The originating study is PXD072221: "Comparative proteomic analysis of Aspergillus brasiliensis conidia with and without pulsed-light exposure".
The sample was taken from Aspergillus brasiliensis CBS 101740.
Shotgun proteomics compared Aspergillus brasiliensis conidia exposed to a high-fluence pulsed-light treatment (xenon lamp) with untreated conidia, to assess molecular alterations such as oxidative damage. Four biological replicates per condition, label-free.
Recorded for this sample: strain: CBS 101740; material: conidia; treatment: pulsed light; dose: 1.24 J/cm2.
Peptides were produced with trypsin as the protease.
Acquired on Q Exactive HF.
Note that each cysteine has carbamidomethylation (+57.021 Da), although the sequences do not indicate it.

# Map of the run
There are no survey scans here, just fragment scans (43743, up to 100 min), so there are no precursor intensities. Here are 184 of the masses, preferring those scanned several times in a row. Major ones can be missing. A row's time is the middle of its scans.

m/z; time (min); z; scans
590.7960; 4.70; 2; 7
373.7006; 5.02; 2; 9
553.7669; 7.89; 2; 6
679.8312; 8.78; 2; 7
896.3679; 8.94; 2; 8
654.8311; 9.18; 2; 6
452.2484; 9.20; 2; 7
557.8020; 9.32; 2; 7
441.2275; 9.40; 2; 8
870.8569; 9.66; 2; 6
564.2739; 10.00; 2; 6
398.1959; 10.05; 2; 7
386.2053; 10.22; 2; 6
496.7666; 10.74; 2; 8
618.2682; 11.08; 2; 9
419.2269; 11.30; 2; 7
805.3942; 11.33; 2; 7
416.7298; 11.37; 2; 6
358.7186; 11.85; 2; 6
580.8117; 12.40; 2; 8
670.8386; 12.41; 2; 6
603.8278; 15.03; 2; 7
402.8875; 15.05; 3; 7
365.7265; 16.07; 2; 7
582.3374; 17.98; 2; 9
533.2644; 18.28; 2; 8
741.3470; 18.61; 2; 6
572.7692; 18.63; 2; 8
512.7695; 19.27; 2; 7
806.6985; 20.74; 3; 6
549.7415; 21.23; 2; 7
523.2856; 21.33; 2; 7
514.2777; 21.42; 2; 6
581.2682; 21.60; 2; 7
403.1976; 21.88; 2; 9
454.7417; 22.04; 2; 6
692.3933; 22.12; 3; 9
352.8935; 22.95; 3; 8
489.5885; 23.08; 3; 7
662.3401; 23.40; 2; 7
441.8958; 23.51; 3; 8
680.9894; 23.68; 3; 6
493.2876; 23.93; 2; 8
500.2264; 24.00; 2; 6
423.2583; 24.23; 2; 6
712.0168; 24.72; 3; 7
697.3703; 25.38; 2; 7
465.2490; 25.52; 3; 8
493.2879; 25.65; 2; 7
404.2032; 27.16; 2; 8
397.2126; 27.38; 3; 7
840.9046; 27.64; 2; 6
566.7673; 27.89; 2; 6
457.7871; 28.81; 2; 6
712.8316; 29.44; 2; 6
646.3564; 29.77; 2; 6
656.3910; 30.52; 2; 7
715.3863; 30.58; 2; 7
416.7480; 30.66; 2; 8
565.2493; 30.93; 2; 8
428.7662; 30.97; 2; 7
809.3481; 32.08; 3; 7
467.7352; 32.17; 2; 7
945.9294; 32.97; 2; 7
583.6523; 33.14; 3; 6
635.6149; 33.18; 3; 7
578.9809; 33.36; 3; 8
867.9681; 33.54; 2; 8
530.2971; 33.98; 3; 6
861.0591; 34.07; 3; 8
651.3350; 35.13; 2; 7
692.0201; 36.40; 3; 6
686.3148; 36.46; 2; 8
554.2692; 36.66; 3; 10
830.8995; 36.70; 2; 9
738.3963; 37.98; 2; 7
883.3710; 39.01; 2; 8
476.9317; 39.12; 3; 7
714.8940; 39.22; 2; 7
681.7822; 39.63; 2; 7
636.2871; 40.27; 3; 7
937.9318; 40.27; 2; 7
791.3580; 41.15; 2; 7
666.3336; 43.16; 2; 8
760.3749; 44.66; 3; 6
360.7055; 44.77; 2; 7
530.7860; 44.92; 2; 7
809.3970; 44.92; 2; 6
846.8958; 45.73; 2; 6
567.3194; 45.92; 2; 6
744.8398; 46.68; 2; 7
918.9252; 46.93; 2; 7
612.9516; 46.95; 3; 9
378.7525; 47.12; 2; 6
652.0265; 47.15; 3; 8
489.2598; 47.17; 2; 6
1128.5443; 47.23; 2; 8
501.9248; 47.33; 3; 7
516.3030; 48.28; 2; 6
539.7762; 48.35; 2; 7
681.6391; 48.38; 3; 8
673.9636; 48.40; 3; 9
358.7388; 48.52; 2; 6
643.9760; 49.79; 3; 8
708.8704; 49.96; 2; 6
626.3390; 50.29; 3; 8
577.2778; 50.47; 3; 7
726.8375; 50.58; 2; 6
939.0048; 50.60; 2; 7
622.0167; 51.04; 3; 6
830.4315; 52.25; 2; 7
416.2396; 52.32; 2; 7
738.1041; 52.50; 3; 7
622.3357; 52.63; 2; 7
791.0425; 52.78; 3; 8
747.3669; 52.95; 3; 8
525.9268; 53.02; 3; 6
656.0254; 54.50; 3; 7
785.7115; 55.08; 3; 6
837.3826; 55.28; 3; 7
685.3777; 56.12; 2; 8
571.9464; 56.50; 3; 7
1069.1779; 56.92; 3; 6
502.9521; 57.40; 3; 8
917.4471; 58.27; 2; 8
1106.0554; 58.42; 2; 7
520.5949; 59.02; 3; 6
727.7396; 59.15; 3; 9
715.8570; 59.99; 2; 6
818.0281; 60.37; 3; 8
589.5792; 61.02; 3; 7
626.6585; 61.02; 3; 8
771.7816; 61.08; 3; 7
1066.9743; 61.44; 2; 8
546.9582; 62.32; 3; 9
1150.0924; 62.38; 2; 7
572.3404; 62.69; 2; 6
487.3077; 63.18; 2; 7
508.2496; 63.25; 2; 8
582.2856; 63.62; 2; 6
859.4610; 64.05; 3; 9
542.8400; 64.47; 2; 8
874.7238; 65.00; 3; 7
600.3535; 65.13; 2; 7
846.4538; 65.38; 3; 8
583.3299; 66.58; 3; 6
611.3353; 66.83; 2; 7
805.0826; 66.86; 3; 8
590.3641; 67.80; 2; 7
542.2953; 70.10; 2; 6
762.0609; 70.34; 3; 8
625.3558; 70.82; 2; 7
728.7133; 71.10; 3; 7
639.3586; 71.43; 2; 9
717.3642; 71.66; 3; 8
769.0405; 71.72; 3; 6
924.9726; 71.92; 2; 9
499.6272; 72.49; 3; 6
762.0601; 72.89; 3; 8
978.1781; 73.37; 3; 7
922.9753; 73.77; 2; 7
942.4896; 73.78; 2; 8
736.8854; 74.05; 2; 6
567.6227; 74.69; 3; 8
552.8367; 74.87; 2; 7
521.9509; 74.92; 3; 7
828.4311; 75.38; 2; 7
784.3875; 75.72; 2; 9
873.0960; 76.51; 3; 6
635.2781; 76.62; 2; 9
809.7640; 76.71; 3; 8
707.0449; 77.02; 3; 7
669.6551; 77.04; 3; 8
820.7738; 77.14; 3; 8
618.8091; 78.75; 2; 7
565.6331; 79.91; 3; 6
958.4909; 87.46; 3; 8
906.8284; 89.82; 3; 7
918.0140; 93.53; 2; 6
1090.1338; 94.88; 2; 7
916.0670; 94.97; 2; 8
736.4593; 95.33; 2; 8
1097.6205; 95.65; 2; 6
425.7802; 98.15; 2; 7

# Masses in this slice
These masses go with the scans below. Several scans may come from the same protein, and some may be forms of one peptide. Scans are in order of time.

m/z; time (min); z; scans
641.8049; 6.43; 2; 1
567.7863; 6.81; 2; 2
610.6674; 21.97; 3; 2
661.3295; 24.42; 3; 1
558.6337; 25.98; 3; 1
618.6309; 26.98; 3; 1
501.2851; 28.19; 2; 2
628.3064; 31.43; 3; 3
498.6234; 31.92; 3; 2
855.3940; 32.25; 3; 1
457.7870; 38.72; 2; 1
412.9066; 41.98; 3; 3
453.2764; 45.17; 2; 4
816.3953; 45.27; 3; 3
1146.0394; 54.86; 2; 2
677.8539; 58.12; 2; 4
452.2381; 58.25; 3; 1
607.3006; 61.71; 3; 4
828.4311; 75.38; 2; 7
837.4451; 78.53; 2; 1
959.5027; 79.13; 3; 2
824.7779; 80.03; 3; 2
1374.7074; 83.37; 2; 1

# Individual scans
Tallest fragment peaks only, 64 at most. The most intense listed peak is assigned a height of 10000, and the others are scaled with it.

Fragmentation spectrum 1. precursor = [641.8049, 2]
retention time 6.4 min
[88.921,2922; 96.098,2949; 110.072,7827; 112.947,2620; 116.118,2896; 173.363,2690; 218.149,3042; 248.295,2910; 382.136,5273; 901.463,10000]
Peptide call: DEHPSNANSLAK - low
Identified fragments: y9 (901.46); imm. H (110.07); b3 (382.14); y2 (218.15)

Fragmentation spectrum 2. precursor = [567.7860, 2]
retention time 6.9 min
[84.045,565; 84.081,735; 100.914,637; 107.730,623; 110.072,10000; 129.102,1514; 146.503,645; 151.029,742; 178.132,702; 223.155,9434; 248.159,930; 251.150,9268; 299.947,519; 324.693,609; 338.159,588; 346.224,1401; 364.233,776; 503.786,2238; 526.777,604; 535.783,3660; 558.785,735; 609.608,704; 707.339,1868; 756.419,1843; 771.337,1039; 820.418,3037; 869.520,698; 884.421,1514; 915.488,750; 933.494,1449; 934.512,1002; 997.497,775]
Peptide call: HLITM(+15.99)QM(+15.99)TK - high
Identified fragments: imm. H (110.07); a2 (223.16); b2 (251.15); parent-CH4SO 2+ (535.78); y7-CH4SO (820.42); y6-CH4SO (707.34); y1-H2O (129.10); y7 (884.42); b3-H2O (346.22); y6 (771.34); y2 (248.16); b3 (364.23); y8 (997.50); imm. K-NH3 (84.08); parent-H2O 2+ (558.79); imm. Q-NH3 (84.05)

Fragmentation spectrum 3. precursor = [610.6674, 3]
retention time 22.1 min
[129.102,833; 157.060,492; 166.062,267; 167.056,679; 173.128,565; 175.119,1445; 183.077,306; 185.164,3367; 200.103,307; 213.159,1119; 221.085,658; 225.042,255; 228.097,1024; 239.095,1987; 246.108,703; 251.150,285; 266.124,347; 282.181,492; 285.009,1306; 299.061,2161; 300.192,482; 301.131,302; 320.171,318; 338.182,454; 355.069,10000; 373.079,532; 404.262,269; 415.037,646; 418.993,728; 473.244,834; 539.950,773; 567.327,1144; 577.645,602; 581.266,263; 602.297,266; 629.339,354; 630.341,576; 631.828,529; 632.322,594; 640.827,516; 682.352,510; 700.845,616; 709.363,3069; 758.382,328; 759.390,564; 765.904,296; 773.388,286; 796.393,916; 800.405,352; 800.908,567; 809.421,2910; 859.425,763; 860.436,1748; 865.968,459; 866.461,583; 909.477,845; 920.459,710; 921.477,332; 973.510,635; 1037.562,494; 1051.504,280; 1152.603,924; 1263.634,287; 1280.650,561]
Peptide call: VISIHQDKLNDYTKR - high
Identified fragments: a2 (185.16); y11 2+ (709.36); y13 2+ (809.42); y1 (175.12); y4 (567.33); b2 (213.16); y9 (1152.60); y6 (796.39); y7 (909.48); y13 3+ (539.95); y11-NH3 2+ (700.85); y14 3+ (577.65); y10-NH3 2+ (632.32); y13-NH3 2+ (800.91); y10 (1280.65); y10-H2O 2+ (631.83); y10 2+ (640.83); y5 (682.35); y8 (1037.56); b3-H2O (282.18); b3 (300.19); y14 2+ (865.97); int. SIH (338.18); y13-H2O 2+ (800.41); int. SIH-H2O (320.17); y12 2+ (765.90); y10-NH3 (1263.63); y3 (404.26)

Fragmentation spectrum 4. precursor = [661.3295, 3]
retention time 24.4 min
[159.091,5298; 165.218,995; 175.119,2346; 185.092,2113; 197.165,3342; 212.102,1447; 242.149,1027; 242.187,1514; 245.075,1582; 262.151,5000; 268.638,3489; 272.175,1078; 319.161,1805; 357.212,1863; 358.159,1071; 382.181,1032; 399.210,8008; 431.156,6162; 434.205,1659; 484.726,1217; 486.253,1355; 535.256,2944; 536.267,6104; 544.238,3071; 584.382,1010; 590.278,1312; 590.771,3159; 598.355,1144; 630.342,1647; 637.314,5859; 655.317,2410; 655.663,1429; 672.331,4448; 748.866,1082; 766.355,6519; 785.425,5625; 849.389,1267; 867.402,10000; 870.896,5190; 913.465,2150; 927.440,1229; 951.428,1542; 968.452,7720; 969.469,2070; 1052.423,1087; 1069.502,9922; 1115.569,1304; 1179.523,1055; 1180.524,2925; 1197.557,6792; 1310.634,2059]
Peptide call: KIDEWLQTTTETHHSR - high
Identified fragments: y7 (867.40); y9 (1069.50); y3 (399.21); y8 (968.45); y10 (1197.56); y6 (766.36); int. DEW (431.16); y4 (536.27); y5 (637.31); b6 (785.43); imm. W (159.09); y14 2+ (870.90); y2 (262.15); b5 (672.33); y4 2+ (268.64); y10-NH3 2+ (590.77); int. IDEW (544.24); y9 2+ (535.26); y10-NH3 (1180.52); parent-H2O 3+ (655.32); y1 (175.12); b7 (913.47); y11 (1310.63); b3 (357.21); y5 2+ (319.16); y7 2+ (434.21); int. DE (245.08); y8-NH3 (951.43); b2 (242.19); b4 (486.25); y10-H2O 2+ (590.28); b9 (1115.57); y7-H2O (849.39); y15 2+ (927.44); y8 2+ (484.73); y12 2+ (748.87); int. IDE (358.16); y3-NH3 (382.18); int. LQ (242.15)

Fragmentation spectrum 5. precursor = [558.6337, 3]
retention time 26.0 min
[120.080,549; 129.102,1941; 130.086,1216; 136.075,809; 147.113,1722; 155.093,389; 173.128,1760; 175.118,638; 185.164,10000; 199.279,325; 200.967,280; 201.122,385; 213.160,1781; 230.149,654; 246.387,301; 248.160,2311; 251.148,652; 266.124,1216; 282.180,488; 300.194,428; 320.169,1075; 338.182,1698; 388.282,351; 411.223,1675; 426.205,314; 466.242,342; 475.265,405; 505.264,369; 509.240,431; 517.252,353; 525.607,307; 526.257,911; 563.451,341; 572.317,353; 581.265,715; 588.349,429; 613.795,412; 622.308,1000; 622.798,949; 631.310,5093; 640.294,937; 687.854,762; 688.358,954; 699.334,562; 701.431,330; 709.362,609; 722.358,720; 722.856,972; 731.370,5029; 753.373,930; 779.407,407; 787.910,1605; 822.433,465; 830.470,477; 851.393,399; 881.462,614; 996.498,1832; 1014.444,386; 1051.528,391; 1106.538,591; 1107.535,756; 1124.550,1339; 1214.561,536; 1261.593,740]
Against scan 3, the neutral mass is about 156.10 Da lighter. The peaks in common include that scan's b2 and b3. Shifted by that mass: that scan's y3 to 248.16 (y2 here), y4 to 411.22 (y3 here), y6 to 640.29 (y5 here), y7 to 753.37 (y6 here), y9 to 996.50 (y8 here).
Peptide call: VISIHQDKLNDYTK - high
Identified fragments: a2 (185.16); y10 2+ (631.31); y12 2+ (731.37); y2 (248.16); y1-H2O (129.10); y8 (996.50); b2 (213.16); int. IS-CO (173.13); y1 (147.11); int. SIH (338.18); y3 (411.22); y13 2+ (787.91); y9 (1124.55); y1-NH3 (130.09); int. HQ (266.12); int. SIH-H2O (320.17); y10-H2O 2+ (622.31); y12-NH3 2+ (722.86); y11 2+ iso1 (688.36); y10-NH3 2+ (622.80); y5 (640.29); y6 (753.37); imm. Y (136.08); y11 2+ (687.85); y9-NH3 (1107.54); y12-H2O 2+ (722.36); y2-H2O (230.15); int. IH (251.15); y9-H2O (1106.54); b3-H2O (282.18); b3 (300.19); int. IS (201.12); int. SIHQ (466.24); y13 3+ (525.61)

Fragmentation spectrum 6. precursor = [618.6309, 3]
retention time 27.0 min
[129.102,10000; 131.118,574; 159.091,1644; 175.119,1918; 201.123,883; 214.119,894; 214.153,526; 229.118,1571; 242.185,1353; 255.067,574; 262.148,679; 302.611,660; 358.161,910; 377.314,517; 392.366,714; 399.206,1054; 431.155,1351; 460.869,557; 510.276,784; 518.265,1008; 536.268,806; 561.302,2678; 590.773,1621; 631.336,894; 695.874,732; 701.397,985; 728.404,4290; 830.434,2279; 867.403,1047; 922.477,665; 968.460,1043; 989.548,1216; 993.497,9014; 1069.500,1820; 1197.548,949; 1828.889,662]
Relative to scan 4, this peptide measures about 128.10 Da lighter. The peaks in common include scan 4's y1, y2, y3, y4, y7, y8, y9 and y10. Moved by the same mass: that scan's b3 to 229.12 (b2 here), b4 to 358.16 (b3 here).
Peptide call: IDEWLQTTTETHHSR - high
Identified fragments: y1 (175.12); y9 (1069.50); imm. W (159.09); y10-NH3 2+ (590.77); b2 (229.12); int. DEW (431.16); y3 (399.21); y7 (867.40); y8 (968.46); y4-H2O (518.27); y10 (1197.55); b3 (358.16); a2 (201.12); y4 (536.27); y2 (262.15)

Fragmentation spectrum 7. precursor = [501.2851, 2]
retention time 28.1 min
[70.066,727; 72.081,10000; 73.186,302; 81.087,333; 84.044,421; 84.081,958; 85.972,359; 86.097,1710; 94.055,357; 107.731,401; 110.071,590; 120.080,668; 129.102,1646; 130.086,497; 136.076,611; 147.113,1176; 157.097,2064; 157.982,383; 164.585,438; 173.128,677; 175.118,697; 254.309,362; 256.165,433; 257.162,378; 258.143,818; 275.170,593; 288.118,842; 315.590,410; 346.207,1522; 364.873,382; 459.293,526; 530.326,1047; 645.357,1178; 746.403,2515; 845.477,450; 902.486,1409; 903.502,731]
Peptide call: VGVTDAIAQK - high
Identified fragments: imm. V (72.08); y7 (746.40); b2 (157.10); imm. L/I (86.10); a2 (129.10); y3 (346.21); y9 (902.49); y6 (645.36); y1 (147.11); y5 (530.33); imm. K-NH3 (84.08); int. TDA (288.12); y2-NH3 (258.14); y2 (275.17); y4 (459.29); y1-NH3 (130.09); y8 (845.48); b3 (256.17); imm. Q-NH3 (84.04); y2-H2O (257.16)

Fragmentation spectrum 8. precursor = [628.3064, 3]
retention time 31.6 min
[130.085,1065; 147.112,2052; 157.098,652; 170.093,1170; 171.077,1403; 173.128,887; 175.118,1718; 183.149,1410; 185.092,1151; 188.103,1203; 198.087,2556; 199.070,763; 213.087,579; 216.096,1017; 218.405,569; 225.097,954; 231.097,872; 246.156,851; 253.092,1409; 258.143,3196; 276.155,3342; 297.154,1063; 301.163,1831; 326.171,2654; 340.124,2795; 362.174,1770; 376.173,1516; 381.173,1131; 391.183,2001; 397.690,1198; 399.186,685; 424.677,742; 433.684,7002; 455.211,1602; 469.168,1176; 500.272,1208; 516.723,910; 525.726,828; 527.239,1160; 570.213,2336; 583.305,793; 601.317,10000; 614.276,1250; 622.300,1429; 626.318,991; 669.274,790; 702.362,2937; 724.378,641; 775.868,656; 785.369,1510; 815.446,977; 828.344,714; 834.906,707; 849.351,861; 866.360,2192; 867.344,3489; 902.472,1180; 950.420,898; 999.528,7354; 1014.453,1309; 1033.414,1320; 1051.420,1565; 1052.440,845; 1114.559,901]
Peptide call: QSVTESHDPSLTPLDEK - high
Identified fragments: y5 (601.32); y9 (999.53); b8-H2O 2+ (433.68); b8-NH3 (867.34); y2 (276.16); y2-H2O (258.14); y6 (702.36); int. SHD (340.12); int. PLD (326.17); b2-H2O (198.09); b8-H2O (866.36); y1 (147.11); y3 (391.18); y5 2+ (301.16); int. PLDE (455.21); b10-NH3 (1051.42); b7-H2O 2+ (376.17); parent-H2O 3+ (622.30); int. HD (253.09); b6-H2O (614.28); y9 2+ (500.27); a2 (188.10); y8 (902.47); int. ESHD (469.17); b5-H2O (527.24); int. PS (185.09); y1-NH3 (130.09); b3-H2O (297.15); b2 (216.10); y11 2+ (626.32); y7 (815.45); int. SH (225.10); y10 (1114.56); int. TE (231.10); b10-H2O 2+ (525.73); y5-H2O (583.31); b2-NH3 (199.07); b4-NH3 (399.19); y14-H2O 2+ (775.87); int. PS-CO (157.10); int. DP (213.09)

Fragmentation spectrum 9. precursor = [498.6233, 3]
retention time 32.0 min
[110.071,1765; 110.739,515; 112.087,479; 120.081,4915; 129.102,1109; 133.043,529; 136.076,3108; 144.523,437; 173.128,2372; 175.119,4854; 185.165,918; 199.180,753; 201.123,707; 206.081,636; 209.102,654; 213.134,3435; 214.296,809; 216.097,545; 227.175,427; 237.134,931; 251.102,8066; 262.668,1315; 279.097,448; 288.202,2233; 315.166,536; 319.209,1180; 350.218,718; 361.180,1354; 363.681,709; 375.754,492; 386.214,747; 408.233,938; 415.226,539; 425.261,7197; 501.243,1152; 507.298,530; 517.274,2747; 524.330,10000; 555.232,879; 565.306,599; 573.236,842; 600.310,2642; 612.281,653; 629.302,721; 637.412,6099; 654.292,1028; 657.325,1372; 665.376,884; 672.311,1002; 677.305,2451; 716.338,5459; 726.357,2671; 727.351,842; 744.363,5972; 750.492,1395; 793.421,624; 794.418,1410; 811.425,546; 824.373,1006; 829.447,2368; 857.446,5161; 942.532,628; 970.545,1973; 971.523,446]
Peptide call: TRQVDGSLLVHIR - high
Identified fragments: y4 (524.33); y3 (425.26); y5 (637.41); b7 (744.36); b8 (857.45); y1 (175.12); y3 2+ (213.13); b7-H2O (726.36); b5 (600.31); int. SL-CO (173.13); a8 (829.45); y2 (288.20); imm. H (110.07); y6 (750.49); b6 (657.33); y4 2+ (262.67); y5 2+ (319.21); y3-NH3 (408.23); int. VH (237.13); int. LL-CO (199.18); b3 (386.21); int. LVH (350.22); b7-H2O 2+ (363.68); int. SL (201.12); y4-NH3 (507.30); y6 2+ (375.75); imm. R-NH3 (112.09); int. LL (227.18)
Probable co-eluting peptide: AHGGYSVFCGVGER (3+), giving b2 (209.10); y3 (361.18); y5 (517.27); b6 (573.24); b7 (672.31); y6 (677.31); y7 (824.37)

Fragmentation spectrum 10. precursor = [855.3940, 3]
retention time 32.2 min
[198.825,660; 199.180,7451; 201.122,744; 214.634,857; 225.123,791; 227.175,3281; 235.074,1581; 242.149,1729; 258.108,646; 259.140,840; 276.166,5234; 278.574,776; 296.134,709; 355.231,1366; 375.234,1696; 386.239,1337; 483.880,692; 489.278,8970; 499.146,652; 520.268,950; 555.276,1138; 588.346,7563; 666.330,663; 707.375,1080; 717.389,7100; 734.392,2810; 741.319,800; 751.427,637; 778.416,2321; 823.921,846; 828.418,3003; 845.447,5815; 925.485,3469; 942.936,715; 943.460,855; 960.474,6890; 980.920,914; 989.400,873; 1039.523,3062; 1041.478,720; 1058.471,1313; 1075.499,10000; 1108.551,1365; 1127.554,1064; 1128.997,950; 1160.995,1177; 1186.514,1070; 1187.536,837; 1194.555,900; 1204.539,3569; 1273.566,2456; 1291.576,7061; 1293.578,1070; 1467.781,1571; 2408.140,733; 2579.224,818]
Peptide call: ILQQSHAFNSM(+15.99)SEDDQEVNVTR - high
Identified fragments: y9 (1075.50); y4 (489.28); y5 (588.35); a2 (199.18); y6 (717.39); y11 (1291.58); y8 (960.47); y7 (845.45); y2 (276.17); y10 (1204.54); b8 (925.49); b2 (227.18); b9 (1039.52); y7-NH3 (828.42); y11-H2O (1273.57); b7 (778.42); int. LQ (242.15); y3 (375.23); int. SM(+15.99) (235.07); b3 (355.23); b10-H2O (1108.55); y9-NH3 (1058.47); y20-NH3 2+ (1161.00); b10-NH3 2+ (555.28); b6 (707.38); y10-H2O (1186.51); b9 2+ (520.27); y17-NH3 2+ (989.40); y8-NH3 (943.46); y2-NH3 (259.14); int. VT (201.12); int. SHA (296.13); int. QE (258.11)

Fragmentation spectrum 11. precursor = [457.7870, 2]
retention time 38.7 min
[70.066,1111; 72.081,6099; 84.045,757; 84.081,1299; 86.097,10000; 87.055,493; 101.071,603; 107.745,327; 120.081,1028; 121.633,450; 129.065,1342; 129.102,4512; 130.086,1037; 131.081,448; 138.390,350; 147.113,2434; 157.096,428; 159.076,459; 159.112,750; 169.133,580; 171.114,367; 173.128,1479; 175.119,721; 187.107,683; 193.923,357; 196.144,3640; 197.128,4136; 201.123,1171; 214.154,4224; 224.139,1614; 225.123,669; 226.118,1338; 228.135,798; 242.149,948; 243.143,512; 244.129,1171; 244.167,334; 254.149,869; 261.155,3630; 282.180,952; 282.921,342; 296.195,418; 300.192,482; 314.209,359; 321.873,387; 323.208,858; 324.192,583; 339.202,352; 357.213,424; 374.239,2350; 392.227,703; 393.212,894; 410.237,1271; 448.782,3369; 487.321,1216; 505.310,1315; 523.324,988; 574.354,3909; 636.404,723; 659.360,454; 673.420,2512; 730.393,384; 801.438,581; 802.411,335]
Peptide call: QIVSILNK - high
Identified fragments: imm. L/I (86.10); imm. V (72.08); y1-H2O (129.10); a2 (214.15); y5 (574.35); y2 (261.16); parent-H2O 2+ (448.78); y6 (673.42); y1 (147.11); y3 (374.24); b2-H2O (224.14); int. SI-CO (173.13); imm. K-NH3 (84.08); b4-H2O (410.24); y4 (487.32); int. SI (201.12); y2-NH3 (244.13); y1-NH3 (130.09); b5-H2O (523.32); int. IVS-H2O (282.18); b2 (242.15); b3-H2O (323.21); int. LN (228.14); imm. Q-NH3 (84.05); int. VS-CO (159.11); b6-H2O (636.40); int. VS (187.11); b2-NH3 (225.12); a1 (101.07); b3-NH3 (324.19); y2-H2O (243.14); imm. N (87.06); int. IVS (300.19); y3-NH3 (357.21); int. SIL-H2O (296.20); int. SIL (314.21); y4 2+ (244.17)

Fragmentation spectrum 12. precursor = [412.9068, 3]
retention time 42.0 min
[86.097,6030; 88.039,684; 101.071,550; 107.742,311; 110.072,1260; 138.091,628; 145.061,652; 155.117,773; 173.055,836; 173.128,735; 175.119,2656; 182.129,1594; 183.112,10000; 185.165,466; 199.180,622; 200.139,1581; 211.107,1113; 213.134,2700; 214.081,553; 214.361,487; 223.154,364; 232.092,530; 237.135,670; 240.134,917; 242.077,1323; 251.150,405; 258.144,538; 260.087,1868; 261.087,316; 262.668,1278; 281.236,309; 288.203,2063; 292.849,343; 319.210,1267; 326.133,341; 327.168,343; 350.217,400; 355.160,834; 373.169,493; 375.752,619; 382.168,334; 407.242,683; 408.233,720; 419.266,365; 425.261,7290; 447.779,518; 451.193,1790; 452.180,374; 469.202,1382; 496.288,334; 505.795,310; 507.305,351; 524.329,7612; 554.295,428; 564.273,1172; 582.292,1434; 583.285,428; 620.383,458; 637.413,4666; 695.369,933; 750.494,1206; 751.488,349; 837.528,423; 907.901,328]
Compared with scan 9, the neutral mass is about 257.15 Da lighter. Recurring here: scan 9's y3, y3 2+, y4, y4 2+, y5, y5 2+, y6 and y6 2+.
Peptide call: QVDGSLLVHIR - high
Identified fragments: y4 (524.33); y3 (425.26); imm. L/I (86.10); y5 (637.41); y3 2+ (213.13); y1 (175.12); y2 (288.20); int. DGS (260.09); a2 (200.14); b6-H2O (582.29); b5-H2O (469.20); int. DGS-H2O (242.08); y4 2+ (262.67); y5 2+ (319.21); imm. H (110.07); y6 (750.49); b2-NH3 (211.11); b7-H2O (695.37); int. GSL-H2O (240.13); int. DG (173.06); y3-NH3 (408.23); imm. D (88.04); int. VH (237.14); int. GS (145.06); y6 2+ (375.75); a1 (101.07); int. GSL (258.14); y8 2+ (447.78); int. DGSL (373.17); y5-NH3 (620.38); y7 (837.53); int. HI (251.15); int. LVH (350.22); y7 2+ (419.27); int. HI-CO (223.15); y4-NH3 (507.31); b3-NH3 (326.13); y9-H2O 2+ (496.29); b4-H2O (382.17)

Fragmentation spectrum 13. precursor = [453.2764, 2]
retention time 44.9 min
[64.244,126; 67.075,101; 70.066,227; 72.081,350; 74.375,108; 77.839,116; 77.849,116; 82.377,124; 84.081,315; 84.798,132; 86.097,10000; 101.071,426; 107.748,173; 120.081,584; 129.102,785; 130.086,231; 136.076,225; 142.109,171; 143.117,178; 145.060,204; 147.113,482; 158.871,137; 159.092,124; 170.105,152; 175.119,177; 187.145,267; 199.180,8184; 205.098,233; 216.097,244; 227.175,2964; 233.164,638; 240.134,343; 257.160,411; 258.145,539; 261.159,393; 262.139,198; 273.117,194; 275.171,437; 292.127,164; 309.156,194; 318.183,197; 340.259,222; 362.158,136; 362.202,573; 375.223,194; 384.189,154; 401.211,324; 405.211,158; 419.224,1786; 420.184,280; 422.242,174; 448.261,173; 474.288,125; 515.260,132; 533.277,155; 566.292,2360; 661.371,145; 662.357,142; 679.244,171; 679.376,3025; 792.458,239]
Peptide call: LIIFGSQK - high
Identified fragments: imm. L/I (86.10); a2 (199.18); y6 (679.38); b2 (227.18); y5 (566.29); y4 (419.22); y1-H2O (129.10); int. IF-CO (233.16); imm. F (120.08); y3 (362.20); y2-NH3 (258.15); y1 (147.11); y2 (275.17); imm. Q (101.07); y2-H2O (257.16); int. IF (261.16); y4-H2O (401.21); imm. K-NH3 (84.08); int. FGSQ (420.18); int. SQ (216.10); y7 (792.46); int. FG (205.10); y1-NH3 (130.09); b3 (340.26); int. GS (145.06); int. IFG (318.18); int. GSQ (273.12); int. FGS (292.13); int. IFGS (405.21); y6-H2O (661.37)

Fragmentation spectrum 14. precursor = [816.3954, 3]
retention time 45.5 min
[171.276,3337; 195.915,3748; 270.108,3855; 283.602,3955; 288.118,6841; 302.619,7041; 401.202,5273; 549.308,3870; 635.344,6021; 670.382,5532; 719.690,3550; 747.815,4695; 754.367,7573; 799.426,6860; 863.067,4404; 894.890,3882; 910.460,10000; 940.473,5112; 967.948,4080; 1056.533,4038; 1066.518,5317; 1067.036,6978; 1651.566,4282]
Peptide call: RASEILEQESYSNSVFQSGTSK - low
Identified fragments: b8-NH3 (910.46); y7 (754.37); b7 (799.43); int. ASE (288.12); b6 (670.38); int. ASEI (401.20); y9 (940.47); b9 (1056.53); int. ASE-H2O (270.11)

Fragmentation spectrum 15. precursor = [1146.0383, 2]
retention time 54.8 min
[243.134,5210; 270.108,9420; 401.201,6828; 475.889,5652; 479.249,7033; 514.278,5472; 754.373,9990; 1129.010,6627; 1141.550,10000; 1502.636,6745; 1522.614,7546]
Peptide call: ASEILEQESYSNSVFQSGTSK - fairly high
Identified fragments: y11 (1141.55); y7 (754.37); b3-H2O (270.11); y5 (479.25); b4 (401.20); b5 (514.28); int. EI (243.13)

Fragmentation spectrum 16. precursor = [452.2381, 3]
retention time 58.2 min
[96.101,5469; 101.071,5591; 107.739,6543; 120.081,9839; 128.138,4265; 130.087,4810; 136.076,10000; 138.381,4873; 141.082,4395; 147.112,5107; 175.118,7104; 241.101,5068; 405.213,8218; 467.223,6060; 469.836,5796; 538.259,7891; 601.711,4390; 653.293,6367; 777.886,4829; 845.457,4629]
Peptide call: LYQILADAYER - high
Identified fragments: imm. Y (136.08); b3 (405.21); y4 (538.26); y1 (175.12); y5 (653.29); y3 (467.22); imm. Q (101.07)

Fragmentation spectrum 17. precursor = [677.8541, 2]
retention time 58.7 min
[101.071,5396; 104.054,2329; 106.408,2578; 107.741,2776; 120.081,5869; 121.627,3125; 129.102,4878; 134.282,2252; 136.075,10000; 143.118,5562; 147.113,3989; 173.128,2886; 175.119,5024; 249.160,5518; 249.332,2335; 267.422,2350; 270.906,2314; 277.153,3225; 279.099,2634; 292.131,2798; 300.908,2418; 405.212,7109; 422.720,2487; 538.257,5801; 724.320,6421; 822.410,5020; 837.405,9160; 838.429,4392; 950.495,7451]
The same neutral mass as scan 16, in a different charge state and at about the same time. Recurring here: scan 16's b3, y1 and y4.
Peptide call: LYQILADAYER - high
Identified fragments: imm. Y (136.08); y7 (837.41); y8 (950.50); b3 (405.21); y6 (724.32); y4 (538.26); a2 (249.16); imm. Q (101.07); y1 (175.12); b2 (277.15); int. YQ (292.13)

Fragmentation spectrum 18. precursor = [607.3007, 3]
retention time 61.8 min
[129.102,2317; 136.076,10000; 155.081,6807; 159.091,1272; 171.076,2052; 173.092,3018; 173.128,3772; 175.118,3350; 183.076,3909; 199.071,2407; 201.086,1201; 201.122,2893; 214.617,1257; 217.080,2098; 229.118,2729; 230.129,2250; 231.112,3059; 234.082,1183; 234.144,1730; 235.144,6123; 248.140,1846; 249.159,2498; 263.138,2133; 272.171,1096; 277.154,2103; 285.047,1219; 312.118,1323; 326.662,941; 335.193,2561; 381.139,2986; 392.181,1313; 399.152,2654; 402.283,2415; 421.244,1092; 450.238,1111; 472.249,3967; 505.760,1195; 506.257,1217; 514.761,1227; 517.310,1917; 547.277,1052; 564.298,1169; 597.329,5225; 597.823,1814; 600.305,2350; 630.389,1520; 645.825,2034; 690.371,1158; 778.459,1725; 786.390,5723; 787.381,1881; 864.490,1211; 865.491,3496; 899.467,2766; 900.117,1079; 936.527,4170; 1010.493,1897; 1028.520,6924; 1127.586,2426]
Peptide call: EAESLYVELWQHTSK - high
Identified fragments: imm. Y (136.08); y8 (1028.52); int. YV-CO (235.14); y6 (786.39); y4 (472.25); b2-H2O (183.08); int. SL-CO (173.13); a2 (173.09); int. SL (201.12); y7 (899.47); int. VE (229.12); b4-H2O (399.15); y3 (335.19); int. LY-CO (249.16); y9 (1127.59); int. ES-H2O (199.07); y5 (600.31); y1-H2O (129.10); int. YV (263.14); int. LY (277.15); int. ES (217.08); y10 2+ (645.83); y8-H2O (1010.49); y2 (234.14); b3-H2O (312.12); int. YVE (392.18); imm. W (159.09); y8 2+ (514.76); y8-NH3 2+ (506.26); b2 (201.09); y8-H2O 2+ (505.76); y9 2+ (564.30); y7 2+ (450.24)

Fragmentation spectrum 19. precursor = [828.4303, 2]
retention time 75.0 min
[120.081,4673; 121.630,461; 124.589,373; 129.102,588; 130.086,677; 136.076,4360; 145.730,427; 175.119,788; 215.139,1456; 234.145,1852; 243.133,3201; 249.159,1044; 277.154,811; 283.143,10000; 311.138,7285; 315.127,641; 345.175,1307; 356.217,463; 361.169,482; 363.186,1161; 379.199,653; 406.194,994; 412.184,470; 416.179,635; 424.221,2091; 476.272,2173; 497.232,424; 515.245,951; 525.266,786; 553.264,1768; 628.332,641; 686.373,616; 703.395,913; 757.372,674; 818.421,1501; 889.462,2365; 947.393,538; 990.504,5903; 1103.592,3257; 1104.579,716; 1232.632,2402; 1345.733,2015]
Peptide call: FYLEITADQVIESK - high
Identified fragments: a2 (283.14); b2 (311.14); y9 (990.50); imm. F (120.08); imm. Y (136.08); y10 (1103.59); int. LE (243.13); y11 (1232.63); y8 (889.46); y4 (476.27); b3 (424.22); y2 (234.15); b4 (553.26); y7 (818.42); int. IT (215.14); y3-H2O (345.18); y3 (363.19); int. YL-CO (249.16); int. YLE (406.19); y6 (703.40); int. YL (277.15); a4 (525.27); y1-NH3 (130.09); int. ADQ (315.13); int. TADQ (416.18); y6-NH3 (686.37); y1-H2O (129.10); int. LEI (356.22)

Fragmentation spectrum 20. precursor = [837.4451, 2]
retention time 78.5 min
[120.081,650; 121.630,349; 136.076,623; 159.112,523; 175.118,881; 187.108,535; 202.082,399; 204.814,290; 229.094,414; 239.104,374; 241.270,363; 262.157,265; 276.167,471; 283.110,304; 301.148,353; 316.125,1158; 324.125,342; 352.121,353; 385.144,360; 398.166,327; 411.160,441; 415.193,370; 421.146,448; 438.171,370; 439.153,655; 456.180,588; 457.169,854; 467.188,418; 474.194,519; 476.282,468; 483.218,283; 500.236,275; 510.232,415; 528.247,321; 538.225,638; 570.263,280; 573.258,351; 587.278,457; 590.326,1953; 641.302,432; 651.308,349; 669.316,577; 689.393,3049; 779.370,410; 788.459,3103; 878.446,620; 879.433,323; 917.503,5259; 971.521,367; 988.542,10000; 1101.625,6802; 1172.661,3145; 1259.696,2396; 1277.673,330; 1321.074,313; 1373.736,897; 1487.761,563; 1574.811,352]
Peptide call: VSGGNSALAEVVNSLTR - high
Identified fragments: y9 (988.54); y10 (1101.63); y8 (917.50); y11 (1172.66); y7 (788.46); y6 (689.39); y12 (1259.70); y5 (590.33); int. SGGN (316.13); y13 (1373.74); y1 (175.12); b8-NH3 (669.32); b2 (187.11); a2 (159.11); y2 (276.17); y4 (476.28); int. GGN (229.09); int. NS (202.08); b5 (415.19); y9-NH3 (971.52); b4 (301.15); y16 (1574.81); b7 (573.26); b5-NH3 (398.17)

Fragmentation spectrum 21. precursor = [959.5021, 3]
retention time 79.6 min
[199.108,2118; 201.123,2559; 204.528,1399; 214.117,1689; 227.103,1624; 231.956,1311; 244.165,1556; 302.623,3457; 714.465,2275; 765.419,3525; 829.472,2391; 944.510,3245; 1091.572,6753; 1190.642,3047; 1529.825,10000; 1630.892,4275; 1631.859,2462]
Peptide call: LSQTSSQTTVNVTPELVFDDVAAVARK - fairly high
Identified fragments: y14 (1529.83); y10 (1091.57); y15 (1630.89); y14 2+ (765.42); y9 (944.51); y11 (1190.64); b2 (201.12); y7 (714.47); int. TP (199.11); int. VN (214.12); int. PE (227.10)

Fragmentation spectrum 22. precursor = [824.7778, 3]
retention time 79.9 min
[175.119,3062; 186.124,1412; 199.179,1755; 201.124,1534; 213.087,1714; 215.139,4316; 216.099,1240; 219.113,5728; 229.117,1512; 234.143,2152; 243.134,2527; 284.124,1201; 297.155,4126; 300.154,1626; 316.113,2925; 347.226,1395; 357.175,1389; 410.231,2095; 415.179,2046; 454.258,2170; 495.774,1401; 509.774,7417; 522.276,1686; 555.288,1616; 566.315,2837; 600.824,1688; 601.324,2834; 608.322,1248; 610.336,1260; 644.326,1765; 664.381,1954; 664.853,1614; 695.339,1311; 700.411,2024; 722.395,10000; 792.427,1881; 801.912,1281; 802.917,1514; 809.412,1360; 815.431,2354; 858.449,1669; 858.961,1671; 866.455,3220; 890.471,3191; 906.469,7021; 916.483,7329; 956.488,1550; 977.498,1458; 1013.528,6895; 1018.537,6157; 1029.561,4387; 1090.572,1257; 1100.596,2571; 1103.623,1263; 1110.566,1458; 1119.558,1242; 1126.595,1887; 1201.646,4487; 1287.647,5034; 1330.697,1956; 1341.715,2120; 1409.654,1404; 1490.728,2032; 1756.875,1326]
Peptide call: RIHDSLPAQISQIFYDAAVISK - high
Identified fragments: b6 (722.40); b9 2+ (509.77); y9 (1013.53); b9 (1018.54); b11-NH3 (1201.65); y4-NH3 2+ (215.14); int. PAQ (297.16); y8 (866.46); b8 (890.47); b10 2+ (566.32); b11-NH3 2+ (601.32); y2 (234.14); y12 (1341.72); b7 2+ (410.23); y10 (1126.60); b11-H2O 2+ (600.82); b4 (522.28); y10-NH3 2+ (555.29); b12-H2O 2+ (664.85); int. SL (201.12); y3 (347.23); int. DAAV (357.18); int. SQ (216.10)
Probable co-eluting peptide: FAVETAITDVINAQR (2+), giving y1 (175.12); b2 (219.11); y6 (700.41); y7 (815.43); y8 (916.48); y9 (1029.56); y10 (1100.60); y12 (1330.70)

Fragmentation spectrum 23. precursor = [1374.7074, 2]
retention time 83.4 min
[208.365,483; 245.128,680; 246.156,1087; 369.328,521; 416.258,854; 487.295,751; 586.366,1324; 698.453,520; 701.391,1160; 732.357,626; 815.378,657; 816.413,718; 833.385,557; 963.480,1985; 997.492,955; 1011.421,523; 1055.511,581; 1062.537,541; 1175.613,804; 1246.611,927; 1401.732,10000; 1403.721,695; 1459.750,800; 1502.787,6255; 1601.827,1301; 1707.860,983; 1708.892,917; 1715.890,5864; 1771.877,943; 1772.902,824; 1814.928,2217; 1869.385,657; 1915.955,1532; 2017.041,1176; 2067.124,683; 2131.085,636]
Against scan 21, the neutral mass is about 128.08 Da lighter. Shifted by that mass: scan 21's y9 to 816.41 (y8 here), y10 to 963.48 (y9 here), y11 to 1062.54 (y10 here), y14 to 1401.73 (y13 here), y15 to 1502.79 (y14 here).
Peptide call: LSQTSSQTTVNVTPELVFDDVAAVAR - high
Identified fragments: y13 (1401.73); y14 (1502.79); y16 (1715.89); y17 (1814.93); y9 (963.48); b18-NH3 (1915.96); y6 (586.37); y15 (1601.83); y19 (2017.04); y7 (701.39); y2 (246.16); b12 (1246.61); y4 (416.26); y11 (1175.61); y5 (487.30); y8 (816.41); b8-H2O (815.38); b7 (732.36); b8 (833.39); y10 (1062.54)

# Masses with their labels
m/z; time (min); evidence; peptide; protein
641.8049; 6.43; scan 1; DEHPSNANSLAK (uncertain); Nephrocystin 3-like N-terminal domain-containing protein (A0A1L9U3L0), if the peptide is right
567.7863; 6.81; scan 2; HLITM(+15.99)QM(+15.99)TK; Nephrocystin 3-like N-terminal domain-containing protein (A0A1L9U3L0)
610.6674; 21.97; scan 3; VISIHQDKLNDYTKR; Nephrocystin 3-like N-terminal domain-containing protein (A0A1L9U3L0)
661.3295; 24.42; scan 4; KIDEWLQTTTETHHSR; Nephrocystin 3-like N-terminal domain-containing protein (A0A1L9U3L0)
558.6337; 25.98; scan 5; VISIHQDKLNDYTK; Nephrocystin 3-like N-terminal domain-containing protein (A0A1L9U3L0)
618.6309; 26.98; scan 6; IDEWLQTTTETHHSR; Nephrocystin 3-like N-terminal domain-containing protein (A0A1L9U3L0)
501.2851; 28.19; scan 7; VGVTDAIAQK; Succinate--CoA ligase [ADP-forming] subunit beta, mitochondrial (A0A1L9UZ11)
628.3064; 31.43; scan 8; QSVTESHDPSLTPLDEK; Nephrocystin 3-like N-terminal domain-containing protein (A0A1L9U3L0)
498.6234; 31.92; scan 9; TRQVDGSLLVHIR; Nephrocystin 3-like N-terminal domain-containing protein (A0A1L9U3L0)
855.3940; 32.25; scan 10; ILQQSHAFNSM(+15.99)SEDDQEVNVTR; Nephrocystin 3-like N-terminal domain-containing protein (A0A1L9U3L0)
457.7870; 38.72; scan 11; QIVSILNK; Nephrocystin 3-like N-terminal domain-containing protein (A0A1L9U3L0)
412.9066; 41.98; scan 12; QVDGSLLVHIR; Nephrocystin 3-like N-terminal domain-containing protein (A0A1L9U3L0)
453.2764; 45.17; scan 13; LIIFGSQK; Nephrocystin 3-like N-terminal domain-containing protein (A0A1L9U3L0)
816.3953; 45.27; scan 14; RASEILEQESYSNSVFQSGTSK (uncertain); Nephrocystin 3-like N-terminal domain-containing protein (A0A1L9U3L0), if the peptide is right
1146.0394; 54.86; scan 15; ASEILEQESYSNSVFQSGTSK; Nephrocystin 3-like N-terminal domain-containing protein (A0A1L9U3L0)
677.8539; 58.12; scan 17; LYQILADAYER; Nephrocystin 3-like N-terminal domain-containing protein (A0A1L9U3L0)
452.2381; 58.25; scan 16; LYQILADAYER; Nephrocystin 3-like N-terminal domain-containing protein (A0A1L9U3L0)
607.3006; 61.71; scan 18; EAESLYVELWQHTSK; Nephrocystin 3-like N-terminal domain-containing protein (A0A1L9U3L0)
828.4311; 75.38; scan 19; FYLEITADQVIESK; Nephrocystin 3-like N-terminal domain-containing protein (A0A1L9U3L0)
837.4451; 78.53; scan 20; VSGGNSALAEVVNSLTR; Nephrocystin 3-like N-terminal domain-containing protein (A0A1L9U3L0)
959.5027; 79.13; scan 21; LSQTSSQTTVNVTPELVFDDVAAVARK; Nephrocystin 3-like N-terminal domain-containing protein (A0A1L9U3L0)
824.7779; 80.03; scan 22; RIHDSLPAQISQIFYDAAVISK; Nephrocystin 3-like N-terminal domain-containing protein (A0A1L9U3L0)
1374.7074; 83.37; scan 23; LSQTSSQTTVNVTPELVFDDVAAVAR; Nephrocystin 3-like N-terminal domain-containing protein (A0A1L9U3L0)

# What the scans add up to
- Scans 2, 3, 4, 5, 6, 8, 9, 10, 11, 12, 13, 15, 16, 17, 18, 19, 20, 21, 22 and 23: 19 peptides of Nephrocystin 3-like N-terminal domain-containing protein (ASPBRDRAFT_211648, A0A1L9U3L0). These scans cover residues 28-48, 54-70, 386-396, 461-517, 675-691, 794-815, 822-844, 895-910, 915-927, 974-988, 1240-1254 and 1285-1292 of its 2059 residues. Scans 1 and 14 may belong here too.